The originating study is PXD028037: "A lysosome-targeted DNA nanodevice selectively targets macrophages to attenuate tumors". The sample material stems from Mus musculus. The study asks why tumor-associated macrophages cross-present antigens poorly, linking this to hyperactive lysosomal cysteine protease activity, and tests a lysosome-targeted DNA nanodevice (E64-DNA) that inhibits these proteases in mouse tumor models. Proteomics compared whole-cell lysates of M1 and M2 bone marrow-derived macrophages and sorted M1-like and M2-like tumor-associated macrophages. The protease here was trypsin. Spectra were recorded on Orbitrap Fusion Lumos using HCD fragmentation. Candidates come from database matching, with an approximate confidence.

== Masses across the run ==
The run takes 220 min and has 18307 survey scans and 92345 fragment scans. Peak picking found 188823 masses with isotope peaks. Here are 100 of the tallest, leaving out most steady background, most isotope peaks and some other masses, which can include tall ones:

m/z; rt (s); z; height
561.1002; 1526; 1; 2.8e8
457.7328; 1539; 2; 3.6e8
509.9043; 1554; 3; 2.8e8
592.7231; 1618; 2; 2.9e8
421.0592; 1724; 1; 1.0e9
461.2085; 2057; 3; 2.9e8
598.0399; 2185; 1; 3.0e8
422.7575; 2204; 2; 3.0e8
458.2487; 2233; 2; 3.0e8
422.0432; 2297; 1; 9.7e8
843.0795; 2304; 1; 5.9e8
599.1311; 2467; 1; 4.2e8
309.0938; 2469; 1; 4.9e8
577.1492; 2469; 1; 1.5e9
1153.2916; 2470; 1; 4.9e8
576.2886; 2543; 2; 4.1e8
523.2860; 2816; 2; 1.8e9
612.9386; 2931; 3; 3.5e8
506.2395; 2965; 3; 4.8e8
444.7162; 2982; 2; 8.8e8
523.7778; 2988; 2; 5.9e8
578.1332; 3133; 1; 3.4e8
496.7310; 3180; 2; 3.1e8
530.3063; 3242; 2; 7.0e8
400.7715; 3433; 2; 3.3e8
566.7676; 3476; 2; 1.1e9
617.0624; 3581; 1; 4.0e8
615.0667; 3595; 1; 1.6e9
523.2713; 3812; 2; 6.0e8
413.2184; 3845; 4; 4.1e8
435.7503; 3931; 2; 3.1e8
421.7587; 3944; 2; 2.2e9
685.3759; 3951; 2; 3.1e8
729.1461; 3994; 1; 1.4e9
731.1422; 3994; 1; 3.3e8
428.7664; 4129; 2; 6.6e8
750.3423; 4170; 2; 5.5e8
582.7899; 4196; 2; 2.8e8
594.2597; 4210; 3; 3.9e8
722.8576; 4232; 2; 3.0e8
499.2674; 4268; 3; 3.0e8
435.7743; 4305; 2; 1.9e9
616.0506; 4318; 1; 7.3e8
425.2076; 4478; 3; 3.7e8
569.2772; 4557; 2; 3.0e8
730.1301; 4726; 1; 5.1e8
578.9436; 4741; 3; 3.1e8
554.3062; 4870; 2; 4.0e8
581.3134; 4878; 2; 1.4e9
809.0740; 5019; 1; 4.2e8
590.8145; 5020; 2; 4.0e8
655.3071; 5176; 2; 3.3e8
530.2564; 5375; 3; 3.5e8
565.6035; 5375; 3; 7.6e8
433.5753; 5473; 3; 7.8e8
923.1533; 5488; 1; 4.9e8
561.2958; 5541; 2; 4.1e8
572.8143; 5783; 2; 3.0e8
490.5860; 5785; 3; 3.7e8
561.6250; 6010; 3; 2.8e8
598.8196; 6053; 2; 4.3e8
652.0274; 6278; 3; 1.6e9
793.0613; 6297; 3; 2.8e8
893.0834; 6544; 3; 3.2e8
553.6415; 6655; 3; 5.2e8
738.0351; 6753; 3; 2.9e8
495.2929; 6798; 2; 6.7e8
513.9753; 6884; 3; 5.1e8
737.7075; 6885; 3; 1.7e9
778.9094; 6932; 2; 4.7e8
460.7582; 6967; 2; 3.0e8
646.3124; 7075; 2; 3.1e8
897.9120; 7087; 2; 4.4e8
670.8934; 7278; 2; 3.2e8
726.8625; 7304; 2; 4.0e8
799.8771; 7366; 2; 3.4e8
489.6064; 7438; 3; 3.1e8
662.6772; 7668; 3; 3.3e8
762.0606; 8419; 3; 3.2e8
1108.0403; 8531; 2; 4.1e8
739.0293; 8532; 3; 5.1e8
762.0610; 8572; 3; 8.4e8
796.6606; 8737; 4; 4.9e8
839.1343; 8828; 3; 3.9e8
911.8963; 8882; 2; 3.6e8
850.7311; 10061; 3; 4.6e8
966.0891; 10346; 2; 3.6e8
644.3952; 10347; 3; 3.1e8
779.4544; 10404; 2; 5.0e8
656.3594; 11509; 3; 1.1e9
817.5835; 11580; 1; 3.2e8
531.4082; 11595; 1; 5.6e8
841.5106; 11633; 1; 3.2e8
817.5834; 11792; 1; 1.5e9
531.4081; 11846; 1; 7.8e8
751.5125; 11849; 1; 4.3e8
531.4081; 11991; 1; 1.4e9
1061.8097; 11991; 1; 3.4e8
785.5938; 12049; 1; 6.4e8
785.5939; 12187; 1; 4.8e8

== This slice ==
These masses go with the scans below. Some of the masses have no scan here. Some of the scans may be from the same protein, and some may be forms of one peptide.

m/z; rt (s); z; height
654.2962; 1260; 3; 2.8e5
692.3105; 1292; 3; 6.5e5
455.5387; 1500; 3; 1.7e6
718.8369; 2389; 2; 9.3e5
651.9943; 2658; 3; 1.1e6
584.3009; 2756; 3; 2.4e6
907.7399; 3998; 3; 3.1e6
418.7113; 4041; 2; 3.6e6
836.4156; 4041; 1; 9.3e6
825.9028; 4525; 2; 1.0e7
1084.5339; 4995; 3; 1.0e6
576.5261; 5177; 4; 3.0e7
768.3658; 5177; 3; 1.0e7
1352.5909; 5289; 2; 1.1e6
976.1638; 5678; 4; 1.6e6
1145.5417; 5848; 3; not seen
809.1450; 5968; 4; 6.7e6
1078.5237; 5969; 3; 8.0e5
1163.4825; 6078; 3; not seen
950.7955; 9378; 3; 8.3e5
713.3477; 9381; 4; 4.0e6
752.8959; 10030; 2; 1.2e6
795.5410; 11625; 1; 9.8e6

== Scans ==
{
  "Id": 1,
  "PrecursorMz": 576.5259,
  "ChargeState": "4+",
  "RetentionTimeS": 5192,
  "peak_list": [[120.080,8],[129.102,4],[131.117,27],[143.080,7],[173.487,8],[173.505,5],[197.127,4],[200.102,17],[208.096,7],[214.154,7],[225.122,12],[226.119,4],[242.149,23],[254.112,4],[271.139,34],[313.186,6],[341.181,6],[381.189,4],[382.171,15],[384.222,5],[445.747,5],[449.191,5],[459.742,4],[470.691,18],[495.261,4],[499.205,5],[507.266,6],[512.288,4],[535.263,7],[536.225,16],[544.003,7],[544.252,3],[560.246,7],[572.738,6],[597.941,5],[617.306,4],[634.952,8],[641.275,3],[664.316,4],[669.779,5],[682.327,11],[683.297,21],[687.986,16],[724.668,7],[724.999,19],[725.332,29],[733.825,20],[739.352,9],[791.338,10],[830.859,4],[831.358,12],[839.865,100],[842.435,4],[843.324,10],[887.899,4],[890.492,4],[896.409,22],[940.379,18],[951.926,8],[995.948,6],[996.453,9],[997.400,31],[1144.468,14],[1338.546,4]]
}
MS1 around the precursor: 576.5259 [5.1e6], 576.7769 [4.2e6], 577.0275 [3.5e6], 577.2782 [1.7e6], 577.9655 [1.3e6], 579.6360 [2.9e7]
Fragment annotation: imm. F 120.08; internal AA 143.08; internal QA 200.10; a2 214.15; b2-NH3 225.12; b2 242.15; internal QAA 271.14; b3 313.19; internal PDK 341.18; b4 384.22; y3 449.19; y7^2+ 470.69; b5-NH3 495.26; y8^2+ 499.21; b5 512.29; internal PDKGH 535.26; y4 536.23; y14^3+ 560.25; y9^2+ 572.74; y15^3+ 597.94; y11^2+ 669.78; internal PDKGHF 682.33; y5 683.30; y18^3+ 687.99; y12^2+ 733.83; y13^2+ 791.34; y14-H2O^2+ 830.86; y14-NH3^2+ 831.36; y14^2+ 839.87; y6 843.32; y15-NH3^2+ 887.90; y15^2+ 896.41; y7 940.38; y16-NH3^2+ 951.93; y17^2+ 995.95; y17^2+ isotope 996.45; y8 997.40; y9 1144.47; y11 1338.55
Putative peptide: LQAAQLPDKGHFGPC[+57.0215]FSC[+57.0215]NR (99%)
Protein: Macrosialin (Cd68, P31996)

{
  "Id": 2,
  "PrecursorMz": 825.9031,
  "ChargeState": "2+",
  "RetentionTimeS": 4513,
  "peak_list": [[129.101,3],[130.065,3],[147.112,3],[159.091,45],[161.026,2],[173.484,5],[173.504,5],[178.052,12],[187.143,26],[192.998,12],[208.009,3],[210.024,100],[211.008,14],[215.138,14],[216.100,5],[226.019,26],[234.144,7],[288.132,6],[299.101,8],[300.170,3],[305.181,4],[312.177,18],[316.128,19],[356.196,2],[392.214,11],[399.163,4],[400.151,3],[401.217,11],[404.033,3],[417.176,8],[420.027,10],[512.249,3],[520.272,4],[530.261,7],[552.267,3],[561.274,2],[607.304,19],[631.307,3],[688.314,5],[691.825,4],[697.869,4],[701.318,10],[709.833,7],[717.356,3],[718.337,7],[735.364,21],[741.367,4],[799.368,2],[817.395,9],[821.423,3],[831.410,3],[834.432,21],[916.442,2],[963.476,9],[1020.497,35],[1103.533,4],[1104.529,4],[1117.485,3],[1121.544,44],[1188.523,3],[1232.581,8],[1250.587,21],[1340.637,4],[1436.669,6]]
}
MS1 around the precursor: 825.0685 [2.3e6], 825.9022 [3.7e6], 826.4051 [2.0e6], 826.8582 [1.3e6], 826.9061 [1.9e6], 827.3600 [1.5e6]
Fragment annotation: y1-H2O 129.10; y1 147.11; imm. W 159.09; a2 187.14; b2 215.14; y2 234.14; internal WE-CO 288.13; internal LW 300.17; y3 305.18; internal WE 316.13; y4 392.21; internal WET-H2O 399.16; b3 401.22; internal WET 417.18; b4-H2O 512.25; y5 520.27; b4 530.26; y11-H2O^2+ 552.27; y11^2+ 561.27; y6 607.30; b5 631.31; y13-H2O^2+ 709.83; y7-H2O 717.36; y7-NH3 718.34; y7 735.36; b7-H2O 799.37; precursor-NH3^2+ 817.40; y8 834.43; b8 916.44; y9 963.48; y10 1020.50; y11-H2O 1103.53; y11-NH3 1104.53; y11 1121.54; y12-H2O 1232.58; y12 1250.59; y13 1436.67
Putative peptide: TLWETGEVQSQSASK (99%)
Protein: Lymphocyte-specific protein 1 (Lsp1, P19973)

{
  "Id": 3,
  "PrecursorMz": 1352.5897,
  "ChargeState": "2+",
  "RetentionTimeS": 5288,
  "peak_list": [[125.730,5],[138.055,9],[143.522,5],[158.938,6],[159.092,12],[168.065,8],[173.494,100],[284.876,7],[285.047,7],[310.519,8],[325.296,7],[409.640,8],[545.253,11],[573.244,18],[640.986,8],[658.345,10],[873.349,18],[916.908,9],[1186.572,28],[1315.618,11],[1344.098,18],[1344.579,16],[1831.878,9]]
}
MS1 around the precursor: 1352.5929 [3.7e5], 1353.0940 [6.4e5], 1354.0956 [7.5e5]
Fragment annotation: imm. W 159.09; a4 545.25; b4 573.24; y5 658.35; b7 873.35; y10 1186.57; y11 1315.62; precursor-NH3^2+ 1344.10
Putative peptide: [-17.0265]-QQFWGNEGTAEGTEPSQSERPEEK (60%); alternatively anything else (40%)
Protein: Lymphocyte-specific protein 1 (Lsp1, P19973), if the peptide is right

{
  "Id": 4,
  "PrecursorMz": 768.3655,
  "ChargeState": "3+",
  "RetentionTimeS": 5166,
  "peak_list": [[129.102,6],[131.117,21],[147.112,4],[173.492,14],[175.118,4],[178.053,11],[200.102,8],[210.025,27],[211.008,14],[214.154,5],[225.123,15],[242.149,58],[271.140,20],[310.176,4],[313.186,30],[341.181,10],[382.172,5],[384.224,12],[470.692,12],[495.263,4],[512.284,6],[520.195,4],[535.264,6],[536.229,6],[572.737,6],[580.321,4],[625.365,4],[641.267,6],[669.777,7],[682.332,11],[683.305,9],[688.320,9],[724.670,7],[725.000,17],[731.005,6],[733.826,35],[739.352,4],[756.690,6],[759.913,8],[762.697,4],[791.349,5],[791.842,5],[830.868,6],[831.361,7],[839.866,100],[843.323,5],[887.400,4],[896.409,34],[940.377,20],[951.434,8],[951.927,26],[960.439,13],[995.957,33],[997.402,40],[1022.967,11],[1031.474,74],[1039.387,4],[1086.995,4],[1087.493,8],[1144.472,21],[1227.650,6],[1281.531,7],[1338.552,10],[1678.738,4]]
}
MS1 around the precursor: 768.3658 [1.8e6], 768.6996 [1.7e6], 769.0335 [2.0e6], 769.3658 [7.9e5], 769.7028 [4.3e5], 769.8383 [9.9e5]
Same neutral mass as scan 1, in a different charge state and at about the same time. Recurring here: scan 1's y9^2+, y11, y11^2+, y12^2+, y13^2+, y14^2+, y15^2+ and y17^2+.
Fragment annotation: y1 175.12; internal QA 200.10; a2 214.15; b2-NH3 225.12; b2 242.15; internal QAA 271.14; b3 313.19; internal PDK 341.18; b4 384.22; y7^2+ 470.69; b5-NH3 495.26; b5 512.28; internal PDKGH 535.26; y4 536.23; y9^2+ 572.74; b11^2+ 580.32; b6 625.37; y10^2+ 641.27; y11^2+ 669.78; internal PDKGHF 682.33; y12^2+ 733.83; precursor-NH3^3+ 762.70; y13^2+ 791.35; y14-H2O^2+ 830.87; y14-NH3^2+ 831.36; y14^2+ 839.87; y6 843.32; y15-H2O^2+ 887.40; y15^2+ 896.41; y7 940.38; y16-H2O^2+ 951.43; y16-NH3^2+ 951.93; y16^2+ 960.44; y17^2+ 995.96; y8 997.40; y18-NH3^2+ 1022.97; y18^2+ 1031.47; y19-NH3^2+ 1087.00; y19-NH3^2+ isotope 1087.49; y9 1144.47; y10 1281.53; y11 1338.55; y14 1678.74
Putative peptide: LQAAQLPDKGHFGPC[+57.0215]FSC[+57.0215]NR (99%)
Protein: Macrosialin (Cd68, P31996)

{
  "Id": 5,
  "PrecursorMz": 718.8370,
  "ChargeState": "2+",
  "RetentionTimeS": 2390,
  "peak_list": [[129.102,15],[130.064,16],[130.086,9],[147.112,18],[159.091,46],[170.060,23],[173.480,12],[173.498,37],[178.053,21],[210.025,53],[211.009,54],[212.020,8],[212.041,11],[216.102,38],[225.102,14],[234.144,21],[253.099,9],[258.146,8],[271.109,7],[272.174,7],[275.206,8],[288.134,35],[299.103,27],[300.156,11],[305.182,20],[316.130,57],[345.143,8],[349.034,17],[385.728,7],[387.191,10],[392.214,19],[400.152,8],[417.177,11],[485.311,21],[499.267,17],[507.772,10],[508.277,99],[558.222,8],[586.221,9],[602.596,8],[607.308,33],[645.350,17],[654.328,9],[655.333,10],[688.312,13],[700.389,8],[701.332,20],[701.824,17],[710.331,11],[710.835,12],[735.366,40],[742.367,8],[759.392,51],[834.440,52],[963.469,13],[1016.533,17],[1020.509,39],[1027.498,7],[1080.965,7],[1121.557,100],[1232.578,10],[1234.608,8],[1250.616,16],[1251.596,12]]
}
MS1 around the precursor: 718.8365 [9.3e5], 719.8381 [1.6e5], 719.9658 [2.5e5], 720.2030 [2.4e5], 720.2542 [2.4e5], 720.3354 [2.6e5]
Relative to scan 2, the neutral mass is about 214.13 Da lighter. The peaks in common include scan 2's y3, y4, y6, y7, y8, y9, y10 and y11. Shifted by that mass: scan 2's b4 to 316.13 (b2 here), b5 to 417.18 (b3 here).
Fragment annotation: y1-H2O 129.10; y1-NH3 130.09; y1 147.11; imm. W 159.09; y2 234.14; a2 288.13; y3 305.18; b2 316.13; internal TGEV 387.19; y4 392.21; b3 417.18; y6 607.31; precursor-NH3^2+ 710.33; precursor-NH3^2+ isotope 710.84; y7 735.37; y8 834.44; y9 963.47; y10 1020.51; y11 1121.56; y12-H2O 1232.58
Putative peptide: WETGEVQSQSASK (99%)
Protein: Lymphocyte-specific protein 1 (Lsp1, P19973)

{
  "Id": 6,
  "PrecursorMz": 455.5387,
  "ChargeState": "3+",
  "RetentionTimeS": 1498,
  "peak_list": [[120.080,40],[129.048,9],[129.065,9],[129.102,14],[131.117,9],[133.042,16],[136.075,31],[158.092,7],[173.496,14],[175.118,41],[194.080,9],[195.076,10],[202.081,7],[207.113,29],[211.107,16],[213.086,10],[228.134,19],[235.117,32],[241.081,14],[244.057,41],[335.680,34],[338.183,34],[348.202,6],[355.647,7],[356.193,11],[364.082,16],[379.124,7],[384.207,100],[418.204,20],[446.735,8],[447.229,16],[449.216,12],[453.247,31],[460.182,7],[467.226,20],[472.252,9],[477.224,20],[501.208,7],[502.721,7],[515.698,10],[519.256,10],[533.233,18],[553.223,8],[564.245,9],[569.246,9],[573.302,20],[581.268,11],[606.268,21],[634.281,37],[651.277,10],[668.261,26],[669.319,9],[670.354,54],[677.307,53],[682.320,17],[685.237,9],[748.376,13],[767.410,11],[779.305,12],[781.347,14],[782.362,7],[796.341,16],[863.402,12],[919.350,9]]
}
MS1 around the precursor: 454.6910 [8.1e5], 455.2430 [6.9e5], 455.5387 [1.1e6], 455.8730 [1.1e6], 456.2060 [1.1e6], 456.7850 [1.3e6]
Fragment annotation: imm. C(cam) 133.04; b2-NH3 211.11; b2 228.13; y3-H2O 338.18; y3 356.19; y4 453.25; y11^2+ 569.25; y7 748.38; y8 863.40
Putative peptide: VQGGC[+57.0215]DGTHPHLS (85%); alternatively anything else (15%)
Protein: Macrosialin (Cd68, P31996)

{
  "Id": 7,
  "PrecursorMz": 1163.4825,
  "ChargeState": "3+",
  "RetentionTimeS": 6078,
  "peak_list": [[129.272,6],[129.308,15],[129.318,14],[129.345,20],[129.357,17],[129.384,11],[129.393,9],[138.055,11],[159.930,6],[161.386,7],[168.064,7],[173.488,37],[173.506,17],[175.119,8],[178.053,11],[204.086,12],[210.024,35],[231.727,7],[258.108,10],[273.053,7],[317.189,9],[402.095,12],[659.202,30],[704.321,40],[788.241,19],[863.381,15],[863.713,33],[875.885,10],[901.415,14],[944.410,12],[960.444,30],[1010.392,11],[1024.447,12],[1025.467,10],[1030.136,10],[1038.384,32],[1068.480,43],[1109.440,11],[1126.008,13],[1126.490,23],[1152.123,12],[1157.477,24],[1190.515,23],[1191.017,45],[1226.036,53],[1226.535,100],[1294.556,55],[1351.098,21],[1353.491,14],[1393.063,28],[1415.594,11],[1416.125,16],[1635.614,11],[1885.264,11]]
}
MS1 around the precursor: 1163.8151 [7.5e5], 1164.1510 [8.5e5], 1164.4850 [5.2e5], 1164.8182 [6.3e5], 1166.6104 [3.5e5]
Fragment annotation: y1 175.12; internal EQ 258.11; b2 273.05; y3 317.19; b3 402.10; b5 659.20; y6 704.32; b6 788.24; y16^2+ 960.44; a8 1010.39; b8 1038.38; y18^2+ 1068.48; b9 1109.44; y19^2+ 1126.01; precursor-H2O^3+ 1157.48; y20^2+ 1190.52; y20^2+ isotope 1191.02; y21^2+ 1226.04; y21^2+ isotope 1226.54; y22^2+ 1294.56; y23^2+ 1351.10; b11 1353.49; b23^2+ 1393.06
Putative peptide: C[+39.9949]EEQEELHAEDSEGLTTQWREEDEEEAAR (40%); alternatively anything else (60%)
Protein: Lymphocyte-specific protein 1 (Lsp1, P19973), if the peptide is right

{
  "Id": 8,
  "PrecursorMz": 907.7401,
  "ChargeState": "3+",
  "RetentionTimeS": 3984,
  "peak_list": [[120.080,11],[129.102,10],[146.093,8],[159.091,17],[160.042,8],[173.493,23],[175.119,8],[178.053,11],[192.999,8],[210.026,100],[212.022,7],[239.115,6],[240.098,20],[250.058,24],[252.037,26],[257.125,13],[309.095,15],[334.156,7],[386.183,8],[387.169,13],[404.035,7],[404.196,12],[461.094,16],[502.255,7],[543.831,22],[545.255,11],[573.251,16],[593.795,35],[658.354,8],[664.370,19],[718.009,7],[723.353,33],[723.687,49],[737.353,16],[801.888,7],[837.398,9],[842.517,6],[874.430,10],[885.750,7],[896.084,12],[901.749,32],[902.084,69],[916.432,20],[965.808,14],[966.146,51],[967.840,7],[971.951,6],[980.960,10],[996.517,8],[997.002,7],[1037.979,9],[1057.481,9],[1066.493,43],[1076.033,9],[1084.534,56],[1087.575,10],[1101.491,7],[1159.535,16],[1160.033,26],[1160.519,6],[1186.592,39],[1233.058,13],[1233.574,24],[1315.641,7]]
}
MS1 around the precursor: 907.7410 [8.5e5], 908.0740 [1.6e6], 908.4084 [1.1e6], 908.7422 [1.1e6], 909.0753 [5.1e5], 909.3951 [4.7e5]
Fragment annotation: imm. F 120.08; imm. W 159.09; b2-H2O 239.12; b2-NH3 240.10; b2 257.13; b3-H2O 386.18; b3-NH3 387.17; b3 404.20; y4 502.26; y9^2+ 545.26; b4-NH3 573.25; y10^2+ 593.80; y5 658.35; y13^2+ 737.35; y14^2+ 801.89; y15^2+ 837.40; y7 874.43; precursor-H2O^3+ 901.75; precursor-NH3^3+ 902.08; y17^2+ 916.43; y18-H2O^2+ 971.95; y18^2+ 980.96; y19^2+ 1037.98; y20-H2O^2+ 1057.48; y20^2+ 1066.49; b10-H2O 1101.49; y21^2+ 1159.54; y21^2+ isotope 1160.03; y10 1186.59; y22^2+ 1233.06; y11 1315.64
Putative peptide: QQFWGNEGTAEGTEPSQSERPEEK (99%)
Protein: Lymphocyte-specific protein 1 (Lsp1, P19973)

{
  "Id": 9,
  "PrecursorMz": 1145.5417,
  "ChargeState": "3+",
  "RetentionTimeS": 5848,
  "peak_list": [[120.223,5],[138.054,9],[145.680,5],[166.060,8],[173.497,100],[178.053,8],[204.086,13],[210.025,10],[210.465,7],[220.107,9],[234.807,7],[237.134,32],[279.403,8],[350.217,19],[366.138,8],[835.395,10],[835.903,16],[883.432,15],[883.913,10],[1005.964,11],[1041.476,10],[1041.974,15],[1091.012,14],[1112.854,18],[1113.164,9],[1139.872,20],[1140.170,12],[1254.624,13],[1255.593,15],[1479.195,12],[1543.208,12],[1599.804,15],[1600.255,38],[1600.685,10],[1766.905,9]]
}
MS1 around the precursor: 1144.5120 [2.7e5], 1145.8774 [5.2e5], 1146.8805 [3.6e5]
Fragment annotation: b2 237.13; b3 350.22; b14^2+ 835.40; b14^2+ isotope 835.90; y17^2+ 883.43; b15^2+ 883.91; b17^2+ 1005.96; b18^2+ 1041.48; b18^2+ isotope 1041.97; b19^2+ 1091.01; precursor-NH3^3+ 1139.87; y12 1254.62; y28^2+ 1543.21
Putative peptide: VHLEESNLSYREPDPEDAVGGSGEAEEHLIR (60%); alternatively anything else (40%)
Protein: Lymphocyte-specific protein 1 (Lsp1, P19973), if the peptide is right

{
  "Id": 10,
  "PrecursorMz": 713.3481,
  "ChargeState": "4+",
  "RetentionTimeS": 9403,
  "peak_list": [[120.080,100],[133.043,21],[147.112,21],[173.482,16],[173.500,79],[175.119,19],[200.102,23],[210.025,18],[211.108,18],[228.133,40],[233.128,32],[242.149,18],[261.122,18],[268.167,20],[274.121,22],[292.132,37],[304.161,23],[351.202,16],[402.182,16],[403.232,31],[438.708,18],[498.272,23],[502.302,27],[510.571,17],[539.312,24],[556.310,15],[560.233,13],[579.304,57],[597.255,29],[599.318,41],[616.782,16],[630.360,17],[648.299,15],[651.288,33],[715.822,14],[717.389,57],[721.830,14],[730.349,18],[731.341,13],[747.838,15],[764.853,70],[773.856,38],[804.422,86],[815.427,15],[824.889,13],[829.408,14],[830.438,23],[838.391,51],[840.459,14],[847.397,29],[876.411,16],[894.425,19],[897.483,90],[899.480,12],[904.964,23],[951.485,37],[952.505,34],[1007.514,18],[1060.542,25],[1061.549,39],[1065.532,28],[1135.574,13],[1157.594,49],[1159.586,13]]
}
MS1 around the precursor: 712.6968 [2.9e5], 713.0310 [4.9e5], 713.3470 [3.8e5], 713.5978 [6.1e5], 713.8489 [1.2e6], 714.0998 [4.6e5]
Fragment annotation: imm. F 120.08; imm. C(cam) 133.04; y1 147.11; b2-NH3 211.11; b2 228.13; y3 351.20; y4 498.27; y10^2+ 579.30; y5 599.32; b14-NH3^2+ 721.83; b14^2+ 730.35; b15-H2O^2+ 764.85; b15^2+ 773.86; b16-H2O^2+ 838.39; y7 840.46; b16^2+ 847.40; y8 897.48; y9 1060.54; y10 1157.59
Putative peptide: VQGGC[+57.0215]DGTHPHLSLSFPYGQLTFGFK (90%)
Protein: Macrosialin (Cd68, P31996)

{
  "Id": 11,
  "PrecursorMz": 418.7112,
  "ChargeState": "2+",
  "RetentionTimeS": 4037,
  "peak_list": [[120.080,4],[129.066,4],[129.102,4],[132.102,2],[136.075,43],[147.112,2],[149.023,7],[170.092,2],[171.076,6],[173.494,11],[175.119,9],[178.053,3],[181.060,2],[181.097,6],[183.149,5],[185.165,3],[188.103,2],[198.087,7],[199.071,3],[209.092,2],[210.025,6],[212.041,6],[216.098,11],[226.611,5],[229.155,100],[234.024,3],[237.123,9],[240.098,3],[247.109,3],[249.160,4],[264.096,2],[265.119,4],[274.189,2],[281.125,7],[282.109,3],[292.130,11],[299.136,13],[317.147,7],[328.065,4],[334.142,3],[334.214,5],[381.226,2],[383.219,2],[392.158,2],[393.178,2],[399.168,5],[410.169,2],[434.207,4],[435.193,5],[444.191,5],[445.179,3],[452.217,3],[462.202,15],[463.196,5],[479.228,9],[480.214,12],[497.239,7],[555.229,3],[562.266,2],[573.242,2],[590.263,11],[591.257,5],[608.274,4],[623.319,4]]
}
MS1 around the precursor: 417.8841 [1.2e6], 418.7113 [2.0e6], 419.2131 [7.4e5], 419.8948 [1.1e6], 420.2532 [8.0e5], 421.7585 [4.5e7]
Fragment annotation: y1 132.10; imm. Y 136.08; a2 188.10; b2-H2O 198.09; b2-NH3 199.07; b2 216.10; y2 229.16; internal TY-CO 237.12; internal TY-H2O 247.11; internal TY 265.12; internal YQ 292.13; b3-H2O 299.14; b3 317.15; internal TYQ 393.18; a4 452.22; b4-H2O 462.20; b4 480.21; b5-H2O 590.26; b5 608.27
Putative peptide: QSTYQPL (99%)
Protein: Macrosialin (Cd68, P31996)

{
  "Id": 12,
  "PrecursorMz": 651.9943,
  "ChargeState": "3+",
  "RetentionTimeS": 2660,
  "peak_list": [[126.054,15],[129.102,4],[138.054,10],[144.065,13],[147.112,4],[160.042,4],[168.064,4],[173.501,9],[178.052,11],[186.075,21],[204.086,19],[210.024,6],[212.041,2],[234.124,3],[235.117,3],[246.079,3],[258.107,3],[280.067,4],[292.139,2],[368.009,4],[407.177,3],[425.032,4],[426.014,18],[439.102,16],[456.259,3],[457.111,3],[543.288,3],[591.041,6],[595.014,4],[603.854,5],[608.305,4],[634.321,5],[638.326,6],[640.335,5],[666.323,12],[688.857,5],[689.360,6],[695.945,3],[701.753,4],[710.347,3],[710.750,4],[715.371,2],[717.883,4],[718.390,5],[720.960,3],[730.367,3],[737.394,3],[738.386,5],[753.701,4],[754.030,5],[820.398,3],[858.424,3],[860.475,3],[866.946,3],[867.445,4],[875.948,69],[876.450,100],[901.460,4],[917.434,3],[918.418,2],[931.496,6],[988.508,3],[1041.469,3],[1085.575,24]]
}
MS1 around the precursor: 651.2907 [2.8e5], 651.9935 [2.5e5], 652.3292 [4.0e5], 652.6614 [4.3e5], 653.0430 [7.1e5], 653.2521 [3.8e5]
Fragment annotation: HexNAc fragment 138.05; HexNAc fragment 144.07; HexNAc-2H2O 168.06; HexNAc-H2O 186.08; HexNAc 204.09; internal PH 235.12; b3-H2O 258.11; internal GPH 292.14; y4 456.26; y5 543.29; a7 638.33; y6 640.34; b7 666.32; y14^2+ 688.86; y14^2+ isotope 689.36; y7 737.39; y15^2+ 738.39; b9 820.40; Y0^2+ 875.95; Y0^2+ isotope 876.45; b10 917.43; y9 931.50; y10 988.51; y11 1085.58
Putative peptide: SSTVGPHPGPPPPSPSPR and O-linked sugar of composition HexNAc1 (+203.079 Da), position not fixed by the fragments (90%)
Protein: Macrosialin (Cd68, P31996)

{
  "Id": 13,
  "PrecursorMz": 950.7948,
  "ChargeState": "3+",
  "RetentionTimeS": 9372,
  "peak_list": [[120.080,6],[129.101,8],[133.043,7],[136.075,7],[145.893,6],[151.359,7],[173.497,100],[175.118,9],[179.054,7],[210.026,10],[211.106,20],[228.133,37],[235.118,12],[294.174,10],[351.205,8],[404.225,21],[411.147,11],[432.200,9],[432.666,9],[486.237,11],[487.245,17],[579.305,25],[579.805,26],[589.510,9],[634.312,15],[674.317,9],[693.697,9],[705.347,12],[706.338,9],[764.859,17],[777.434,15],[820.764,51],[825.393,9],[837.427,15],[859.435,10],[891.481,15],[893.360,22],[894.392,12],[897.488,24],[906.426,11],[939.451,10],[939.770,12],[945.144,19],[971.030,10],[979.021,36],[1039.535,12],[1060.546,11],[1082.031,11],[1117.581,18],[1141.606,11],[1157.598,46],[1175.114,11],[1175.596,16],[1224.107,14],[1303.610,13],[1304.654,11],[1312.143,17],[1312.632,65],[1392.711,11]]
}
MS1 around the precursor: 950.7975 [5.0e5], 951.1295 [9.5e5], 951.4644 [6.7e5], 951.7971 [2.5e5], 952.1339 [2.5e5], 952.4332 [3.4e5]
Same neutral mass as scan 10, at another charge. The peaks in common include that scan's b2, y3, y8, y9, y10 and y10^2+.
Fragment annotation: imm. F 120.08; y1-H2O 129.10; imm. C(cam) 133.04; imm. Y 136.08; b2-NH3 211.11; b2 228.13; y3 351.21; y10^2+ 579.31; y10^2+ isotope 579.81; b15-H2O^2+ 764.86; y8 897.49; y9 1060.55; y20^2+ 1117.58; y10 1157.60; y24-NH3^2+ 1303.61; y11 1304.65; y24^2+ 1312.14
Putative peptide: VQGGC[+57.0215]DGTHPHLSLSFPYGQLTFGFK (90%)
Protein: Macrosialin (Cd68, P31996)

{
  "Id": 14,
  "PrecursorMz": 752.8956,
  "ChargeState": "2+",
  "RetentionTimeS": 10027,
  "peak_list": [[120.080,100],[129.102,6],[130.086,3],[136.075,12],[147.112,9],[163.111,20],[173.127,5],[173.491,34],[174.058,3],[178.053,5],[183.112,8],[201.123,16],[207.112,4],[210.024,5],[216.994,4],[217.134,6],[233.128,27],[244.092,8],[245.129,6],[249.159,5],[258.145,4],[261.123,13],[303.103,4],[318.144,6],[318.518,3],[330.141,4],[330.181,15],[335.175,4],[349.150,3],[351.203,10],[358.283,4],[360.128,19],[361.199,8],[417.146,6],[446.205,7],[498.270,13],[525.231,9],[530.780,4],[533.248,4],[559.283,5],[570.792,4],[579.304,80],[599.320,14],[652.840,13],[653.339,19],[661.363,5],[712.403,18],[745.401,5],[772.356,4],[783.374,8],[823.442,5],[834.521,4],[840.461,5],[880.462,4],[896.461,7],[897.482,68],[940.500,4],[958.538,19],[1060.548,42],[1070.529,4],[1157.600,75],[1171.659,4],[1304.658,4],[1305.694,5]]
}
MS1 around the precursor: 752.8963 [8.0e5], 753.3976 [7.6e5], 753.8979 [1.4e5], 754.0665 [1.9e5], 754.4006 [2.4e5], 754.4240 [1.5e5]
Against scan 13, this peptide measures about 1345.59 Da lighter. Shared peaks include scan 13's y3, y8, y9, y10, y10^2+ and y11.
Fragment annotation: imm. F 120.08; y1-H2O 129.10; y1-NH3 130.09; imm. Y 136.08; y1 147.11; a2 173.13; b2-H2O 183.11; b2 201.12; internal FP-CO 217.13; internal PY-CO 233.13; internal FP 245.13; internal PY 261.12; internal PYG 318.14; b3-H2O 330.18; internal YGQ 349.15; y3 351.20; internal PYGQ 446.21; y4 498.27; y9^2+ 530.78; internal PYGQL 559.28; y10-NH3^2+ 570.79; y10^2+ 579.30; y5 599.32; y11^2+ 652.84; y11^2+ isotope 653.34; y6 712.40; y7-NH3 823.44; y7 840.46; y8-NH3 880.46; y8 897.48; y9 1060.55; y10 1157.60; y11 1304.66
Putative peptide: LSFPYGQLTFGFK (99%)
Protein: Macrosialin (Cd68, P31996)

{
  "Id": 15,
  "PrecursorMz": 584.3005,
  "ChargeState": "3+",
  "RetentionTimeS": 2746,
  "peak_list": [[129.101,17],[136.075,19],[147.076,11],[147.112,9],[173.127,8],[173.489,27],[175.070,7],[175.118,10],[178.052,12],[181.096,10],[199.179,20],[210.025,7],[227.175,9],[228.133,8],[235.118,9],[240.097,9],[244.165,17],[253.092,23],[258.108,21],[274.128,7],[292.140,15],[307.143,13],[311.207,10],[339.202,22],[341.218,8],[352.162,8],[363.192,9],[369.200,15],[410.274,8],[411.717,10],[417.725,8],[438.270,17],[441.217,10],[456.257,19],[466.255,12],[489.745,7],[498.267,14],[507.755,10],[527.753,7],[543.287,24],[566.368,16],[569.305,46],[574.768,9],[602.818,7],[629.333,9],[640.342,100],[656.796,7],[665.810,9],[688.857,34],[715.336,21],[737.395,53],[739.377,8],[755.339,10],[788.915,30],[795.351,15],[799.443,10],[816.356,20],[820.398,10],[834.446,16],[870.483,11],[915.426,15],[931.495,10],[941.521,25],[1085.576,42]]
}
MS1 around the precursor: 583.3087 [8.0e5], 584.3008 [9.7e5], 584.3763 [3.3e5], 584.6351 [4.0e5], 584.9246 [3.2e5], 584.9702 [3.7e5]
Fragment annotation: a2 147.08; b2 175.07; y1 175.12; internal PH 235.12; b3-H2O 258.11; internal GPH 292.14; y7^2+ 369.20; y8^2+ 417.73; y4 456.26; y9^2+ 466.26; b11^2+ 507.76; y5 543.29; y12-H2O^2+ 602.82; y6 640.34; y14^2+ 688.86; y7 737.40; y16^2+ 788.92; b9 820.40; y8 834.45; y9 931.50; y11 1085.58
Putative peptide: SSTVGPHPGPPPPSPSPR (99%)
Protein: Macrosialin (Cd68, P31996)

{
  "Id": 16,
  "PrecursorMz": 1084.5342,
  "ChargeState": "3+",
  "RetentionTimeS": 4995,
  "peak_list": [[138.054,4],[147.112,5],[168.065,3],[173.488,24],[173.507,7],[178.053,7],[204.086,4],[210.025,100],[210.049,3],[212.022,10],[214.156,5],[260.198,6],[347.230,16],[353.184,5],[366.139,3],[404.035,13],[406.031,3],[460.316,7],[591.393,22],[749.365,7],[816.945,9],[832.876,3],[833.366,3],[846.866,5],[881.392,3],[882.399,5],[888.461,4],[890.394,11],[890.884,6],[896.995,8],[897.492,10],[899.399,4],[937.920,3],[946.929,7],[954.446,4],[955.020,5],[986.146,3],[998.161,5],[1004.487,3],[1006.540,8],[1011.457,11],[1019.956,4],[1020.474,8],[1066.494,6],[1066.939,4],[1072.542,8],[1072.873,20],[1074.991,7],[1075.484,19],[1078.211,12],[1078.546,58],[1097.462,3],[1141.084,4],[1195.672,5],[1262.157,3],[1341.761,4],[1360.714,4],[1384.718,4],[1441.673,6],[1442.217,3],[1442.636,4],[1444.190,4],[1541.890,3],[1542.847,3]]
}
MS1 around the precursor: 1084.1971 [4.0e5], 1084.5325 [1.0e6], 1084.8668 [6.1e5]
Fragment annotation: y1 147.11; a2 214.16; y2 260.20; y3 347.23; b3-NH3 353.18; y4 460.32; b15-NH3^2+ 846.87; y17-NH3^2+ 888.46; b16-NH3^2+ 890.39; y17^2+ 897.00; y17^2+ isotope 897.49; b17-NH3^2+ 946.93; b18-NH3^2+ 1011.46; b18^2+ 1019.96; b19-H2O^2+ 1074.99; b19-NH3^2+ 1075.48; precursor-H2O^3+ 1078.21; precursor-NH3^3+ 1078.55; y11-NH3 1195.67; y23^2+ 1262.16; y12 1341.76; b26-NH3^2+ 1444.19; y14 1541.89
Putative peptide: QLQDQDKDKEDDGGHSLEQPGQQTLISLK at M+1 (90%)
Protein: Lymphocyte-specific protein 1 (Lsp1, P19973)

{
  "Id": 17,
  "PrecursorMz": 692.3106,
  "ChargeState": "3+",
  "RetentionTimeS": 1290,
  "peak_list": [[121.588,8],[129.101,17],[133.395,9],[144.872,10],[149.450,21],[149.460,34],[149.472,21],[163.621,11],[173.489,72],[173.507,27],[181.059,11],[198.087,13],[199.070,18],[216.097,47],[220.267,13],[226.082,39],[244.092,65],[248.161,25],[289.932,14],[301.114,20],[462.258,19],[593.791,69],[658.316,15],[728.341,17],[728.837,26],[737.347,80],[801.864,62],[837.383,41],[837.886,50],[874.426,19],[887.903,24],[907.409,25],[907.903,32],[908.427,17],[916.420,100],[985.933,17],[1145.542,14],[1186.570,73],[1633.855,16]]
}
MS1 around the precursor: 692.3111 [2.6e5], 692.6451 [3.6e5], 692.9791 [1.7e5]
Relative to scan 8, the neutral mass is about 646.29 Da lighter. Shared peaks include that scan's y7, y10, y10^2+, y13^2+, y15^2+ and y17^2+.
Fragment annotation: y1-H2O 129.10; a2 216.10; b2-H2O 226.08; b2 244.09; b3 301.11; y10^2+ 593.79; y11^2+ 658.32; y13-H2O^2+ 728.34; y13-NH3^2+ 728.84; y13^2+ 737.35; y14^2+ 801.86; y15^2+ 837.38; y15^2+ isotope 837.89; y7 874.43; y16^2+ 887.90; y17-H2O^2+ 907.41; y17-NH3^2+ 907.90; y17^2+ 916.42; y10 1186.57
Putative peptide: NEGTAEGTEPSQSERPEEK (90%)
Protein: Lymphocyte-specific protein 1 (Lsp1, P19973)

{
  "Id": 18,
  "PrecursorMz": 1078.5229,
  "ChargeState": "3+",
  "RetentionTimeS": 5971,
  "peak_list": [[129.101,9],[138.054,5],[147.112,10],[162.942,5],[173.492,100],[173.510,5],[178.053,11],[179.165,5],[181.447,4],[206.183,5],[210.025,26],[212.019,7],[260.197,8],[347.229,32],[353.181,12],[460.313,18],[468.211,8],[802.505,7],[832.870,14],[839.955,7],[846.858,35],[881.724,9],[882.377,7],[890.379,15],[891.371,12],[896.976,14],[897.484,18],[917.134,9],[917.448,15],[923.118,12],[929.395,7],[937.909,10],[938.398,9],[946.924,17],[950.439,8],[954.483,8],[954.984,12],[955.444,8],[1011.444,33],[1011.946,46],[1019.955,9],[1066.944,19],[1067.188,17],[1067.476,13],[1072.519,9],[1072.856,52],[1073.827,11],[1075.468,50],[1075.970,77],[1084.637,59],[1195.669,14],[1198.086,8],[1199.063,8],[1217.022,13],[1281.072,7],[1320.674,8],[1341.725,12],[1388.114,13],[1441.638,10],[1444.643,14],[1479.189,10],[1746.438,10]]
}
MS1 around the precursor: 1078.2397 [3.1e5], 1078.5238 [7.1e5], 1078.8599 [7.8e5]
Fragment annotation: y1-H2O 129.10; y1 147.11; y2 260.20; y3 347.23; b3 353.18; y4 460.31; b4 468.21; y7 802.51; y15^2+ 839.96; b15^2+ 846.86; b16^2+ 890.38; y17^2+ 896.98; y17^2+ isotope 897.48; b17-H2O^2+ 937.91; b17-NH3^2+ 938.40; b17^2+ 946.92; y18^2+ 954.48; y18^2+ isotope 954.98; b18^2+ 1011.44; b18^2+ isotope 1011.95; b19-NH3^2+ 1066.94; precursor-H2O^3+ 1072.52; precursor-NH3^3+ 1072.86; b19^2+ 1075.47; b19^2+ isotope 1075.97; y10 1084.64; y11-NH3 1195.67; y22^2+ 1198.09; y12 1341.73; b27-NH3^2+ 1479.19
Putative peptide: [-17.0265]-QLQDQDKDKEDDGGHSLEQPGQQTLISLK (99%)
Protein: Lymphocyte-specific protein 1 (Lsp1, P19973)

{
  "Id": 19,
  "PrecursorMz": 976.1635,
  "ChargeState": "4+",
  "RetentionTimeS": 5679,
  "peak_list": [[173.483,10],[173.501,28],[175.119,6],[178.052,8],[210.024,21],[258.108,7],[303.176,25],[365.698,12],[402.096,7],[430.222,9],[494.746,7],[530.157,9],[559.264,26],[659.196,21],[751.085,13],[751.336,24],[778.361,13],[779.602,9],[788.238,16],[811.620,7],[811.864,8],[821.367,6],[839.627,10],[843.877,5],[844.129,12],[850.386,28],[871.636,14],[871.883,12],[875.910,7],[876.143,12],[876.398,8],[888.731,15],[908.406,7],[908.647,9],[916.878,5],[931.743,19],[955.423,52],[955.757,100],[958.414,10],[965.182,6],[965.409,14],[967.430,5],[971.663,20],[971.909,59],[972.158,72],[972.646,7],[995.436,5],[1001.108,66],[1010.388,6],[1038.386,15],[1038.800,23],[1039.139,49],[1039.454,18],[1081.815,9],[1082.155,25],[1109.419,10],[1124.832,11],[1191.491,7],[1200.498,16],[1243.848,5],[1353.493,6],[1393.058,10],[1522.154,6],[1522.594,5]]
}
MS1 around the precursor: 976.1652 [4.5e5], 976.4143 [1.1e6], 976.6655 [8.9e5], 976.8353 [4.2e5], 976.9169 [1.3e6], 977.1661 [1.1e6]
Fragment annotation: y1 175.12; internal EQ 258.11; y2 303.18; y6^2+ 365.70; b3 402.10; y7^2+ 430.22; y8^2+ 494.75; b4 530.16; y9^2+ 559.26; b5 659.20; y19^3+ 778.36; b6 788.24; y21^3+ 850.39; y22^3+ 888.73; y23^3+ 931.74; y24^3+ 955.42; y24^3+ isotope 955.76; precursor-H2O^4+ 971.66; precursor-NH3^4+ 971.91; precursor-NH3^4+ isotope 972.16; y25^3+ 1001.11; a8 1010.39; b8 1038.39; y26^3+ 1038.80; y26^3+ isotope 1039.14; y27^3+ 1081.82; y27^3+ isotope 1082.16; b9 1109.42; y28^3+ 1124.83; b30^3+ 1200.50; b11 1353.49; b23^2+ 1393.06
Putative peptide: C[+39.9949]EEQEELHAEDSEGLTTQWREEDEEEAAREQR (70%); alternatively anything else (30%)
Protein: Lymphocyte-specific protein 1 (Lsp1, P19973), if the peptide is right

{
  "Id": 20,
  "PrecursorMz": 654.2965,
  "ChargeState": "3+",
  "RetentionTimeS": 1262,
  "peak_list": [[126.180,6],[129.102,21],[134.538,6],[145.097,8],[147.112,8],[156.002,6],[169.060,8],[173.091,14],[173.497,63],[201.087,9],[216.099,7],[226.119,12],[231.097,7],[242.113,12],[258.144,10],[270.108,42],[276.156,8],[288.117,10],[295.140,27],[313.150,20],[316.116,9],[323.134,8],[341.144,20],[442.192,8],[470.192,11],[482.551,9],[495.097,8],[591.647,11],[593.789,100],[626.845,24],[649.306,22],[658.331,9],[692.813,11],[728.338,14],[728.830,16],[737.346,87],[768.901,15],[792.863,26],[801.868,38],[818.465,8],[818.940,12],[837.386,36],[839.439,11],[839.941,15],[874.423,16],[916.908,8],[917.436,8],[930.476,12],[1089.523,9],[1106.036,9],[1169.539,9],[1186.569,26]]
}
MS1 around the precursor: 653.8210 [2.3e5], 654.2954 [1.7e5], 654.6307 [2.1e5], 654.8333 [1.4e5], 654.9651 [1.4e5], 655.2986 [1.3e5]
Relative to scan 17, this peptide measures about 114.04 Da lighter. Recurring here: that scan's y7, y10, y10^2+, y13^2+, y14^2+ and y15^2+.
Fragment annotation: y1-H2O 129.10; internal TA-CO 145.10; y1 147.11; b2-H2O 169.06; internal TA 173.09; internal AE 201.09; internal SQ 216.10; internal TE 231.10; y2-H2O 258.14; b3-H2O 270.11; y2 276.16; b3 288.12; internal PSQ-H2O 295.14; internal PSQ 313.15; b4-H2O 341.14; internal EPSQ 442.19; b5-H2O 470.19; y10^2+ 593.79; y11-H2O^2+ 649.31; y13-H2O^2+ 728.34; y13-NH3^2+ 728.83; y13^2+ 737.35; y14-H2O^2+ 792.86; y14^2+ 801.87; y15^2+ 837.39; y7 874.42; y9 1089.52; y10-NH3 1169.54; y10 1186.57
Putative peptide: EGTAEGTEPSQSERPEEK (90%)
Protein: Lymphocyte-specific protein 1 (Lsp1, P19973)

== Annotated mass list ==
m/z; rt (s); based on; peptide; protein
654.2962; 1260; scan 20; EGTAEGTEPSQSERPEEK; Lsp1
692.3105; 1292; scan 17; NEGTAEGTEPSQSERPEEK; Lsp1
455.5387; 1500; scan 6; VQGGC[+57.0215]DGTHPHLS; Cd68
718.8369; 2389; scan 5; WETGEVQSQSASK; Lsp1
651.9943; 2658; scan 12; SSTVGPHPGPPPPSPSPR plus O-linked sugar of composition HexNAc1 (+203.079 Da), site not determined; Cd68
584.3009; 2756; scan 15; SSTVGPHPGPPPPSPSPR; Cd68
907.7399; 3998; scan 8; QQFWGNEGTAEGTEPSQSERPEEK; Lsp1
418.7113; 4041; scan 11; QSTYQPL; Cd68
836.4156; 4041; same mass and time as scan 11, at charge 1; QSTYQPL; Cd68
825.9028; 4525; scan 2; TLWETGEVQSQSASK; Lsp1
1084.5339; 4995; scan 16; QLQDQDKDKEDDGGHSLEQPGQQTLISLK at M+1; Lsp1
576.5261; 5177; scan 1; LQAAQLPDKGHFGPC[+57.0215]FSC[+57.0215]NR; Cd68
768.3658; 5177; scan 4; LQAAQLPDKGHFGPC[+57.0215]FSC[+57.0215]NR; Cd68
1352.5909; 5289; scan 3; [-17.0265]-QQFWGNEGTAEGTEPSQSERPEEK (uncertain); Lsp1, if the peptide is right
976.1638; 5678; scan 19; C[+39.9949]EEQEELHAEDSEGLTTQWREEDEEEAAREQR (uncertain); Lsp1, if the peptide is right
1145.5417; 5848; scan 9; VHLEESNLSYREPDPEDAVGGSGEAEEHLIR (uncertain); Lsp1, if the peptide is right
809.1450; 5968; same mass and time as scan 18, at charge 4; [-17.0265]-QLQDQDKDKEDDGGHSLEQPGQQTLISLK; Lsp1
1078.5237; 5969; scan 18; [-17.0265]-QLQDQDKDKEDDGGHSLEQPGQQTLISLK; Lsp1
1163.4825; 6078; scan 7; C[+39.9949]EEQEELHAEDSEGLTTQWREEDEEEAAR (only a guess); Lsp1, if the peptide is right
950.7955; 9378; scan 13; VQGGC[+57.0215]DGTHPHLSLSFPYGQLTFGFK; Cd68
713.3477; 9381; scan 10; VQGGC[+57.0215]DGTHPHLSLSFPYGQLTFGFK; Cd68
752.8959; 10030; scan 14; LSFPYGQLTFGFK; Cd68
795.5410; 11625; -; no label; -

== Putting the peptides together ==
- Scans 1, 4, 6, 10, 11, 12, 13, 14 and 15: 6 peptides of Macrosialin (Cd68, P31996). These scans cover residues 105-122, 173-198, 269-288 and 320-326 of its 326 residues.
- Scans 2, 5, 8, 16, 17, 18 and 20: 6 peptides of Lymphocyte-specific protein 1 (Lsp1, P19973). These scans cover residues 48-76, 97-120 and 256-270 of its 330 residues. Scans 3, 7, 9 and 19 may belong here too.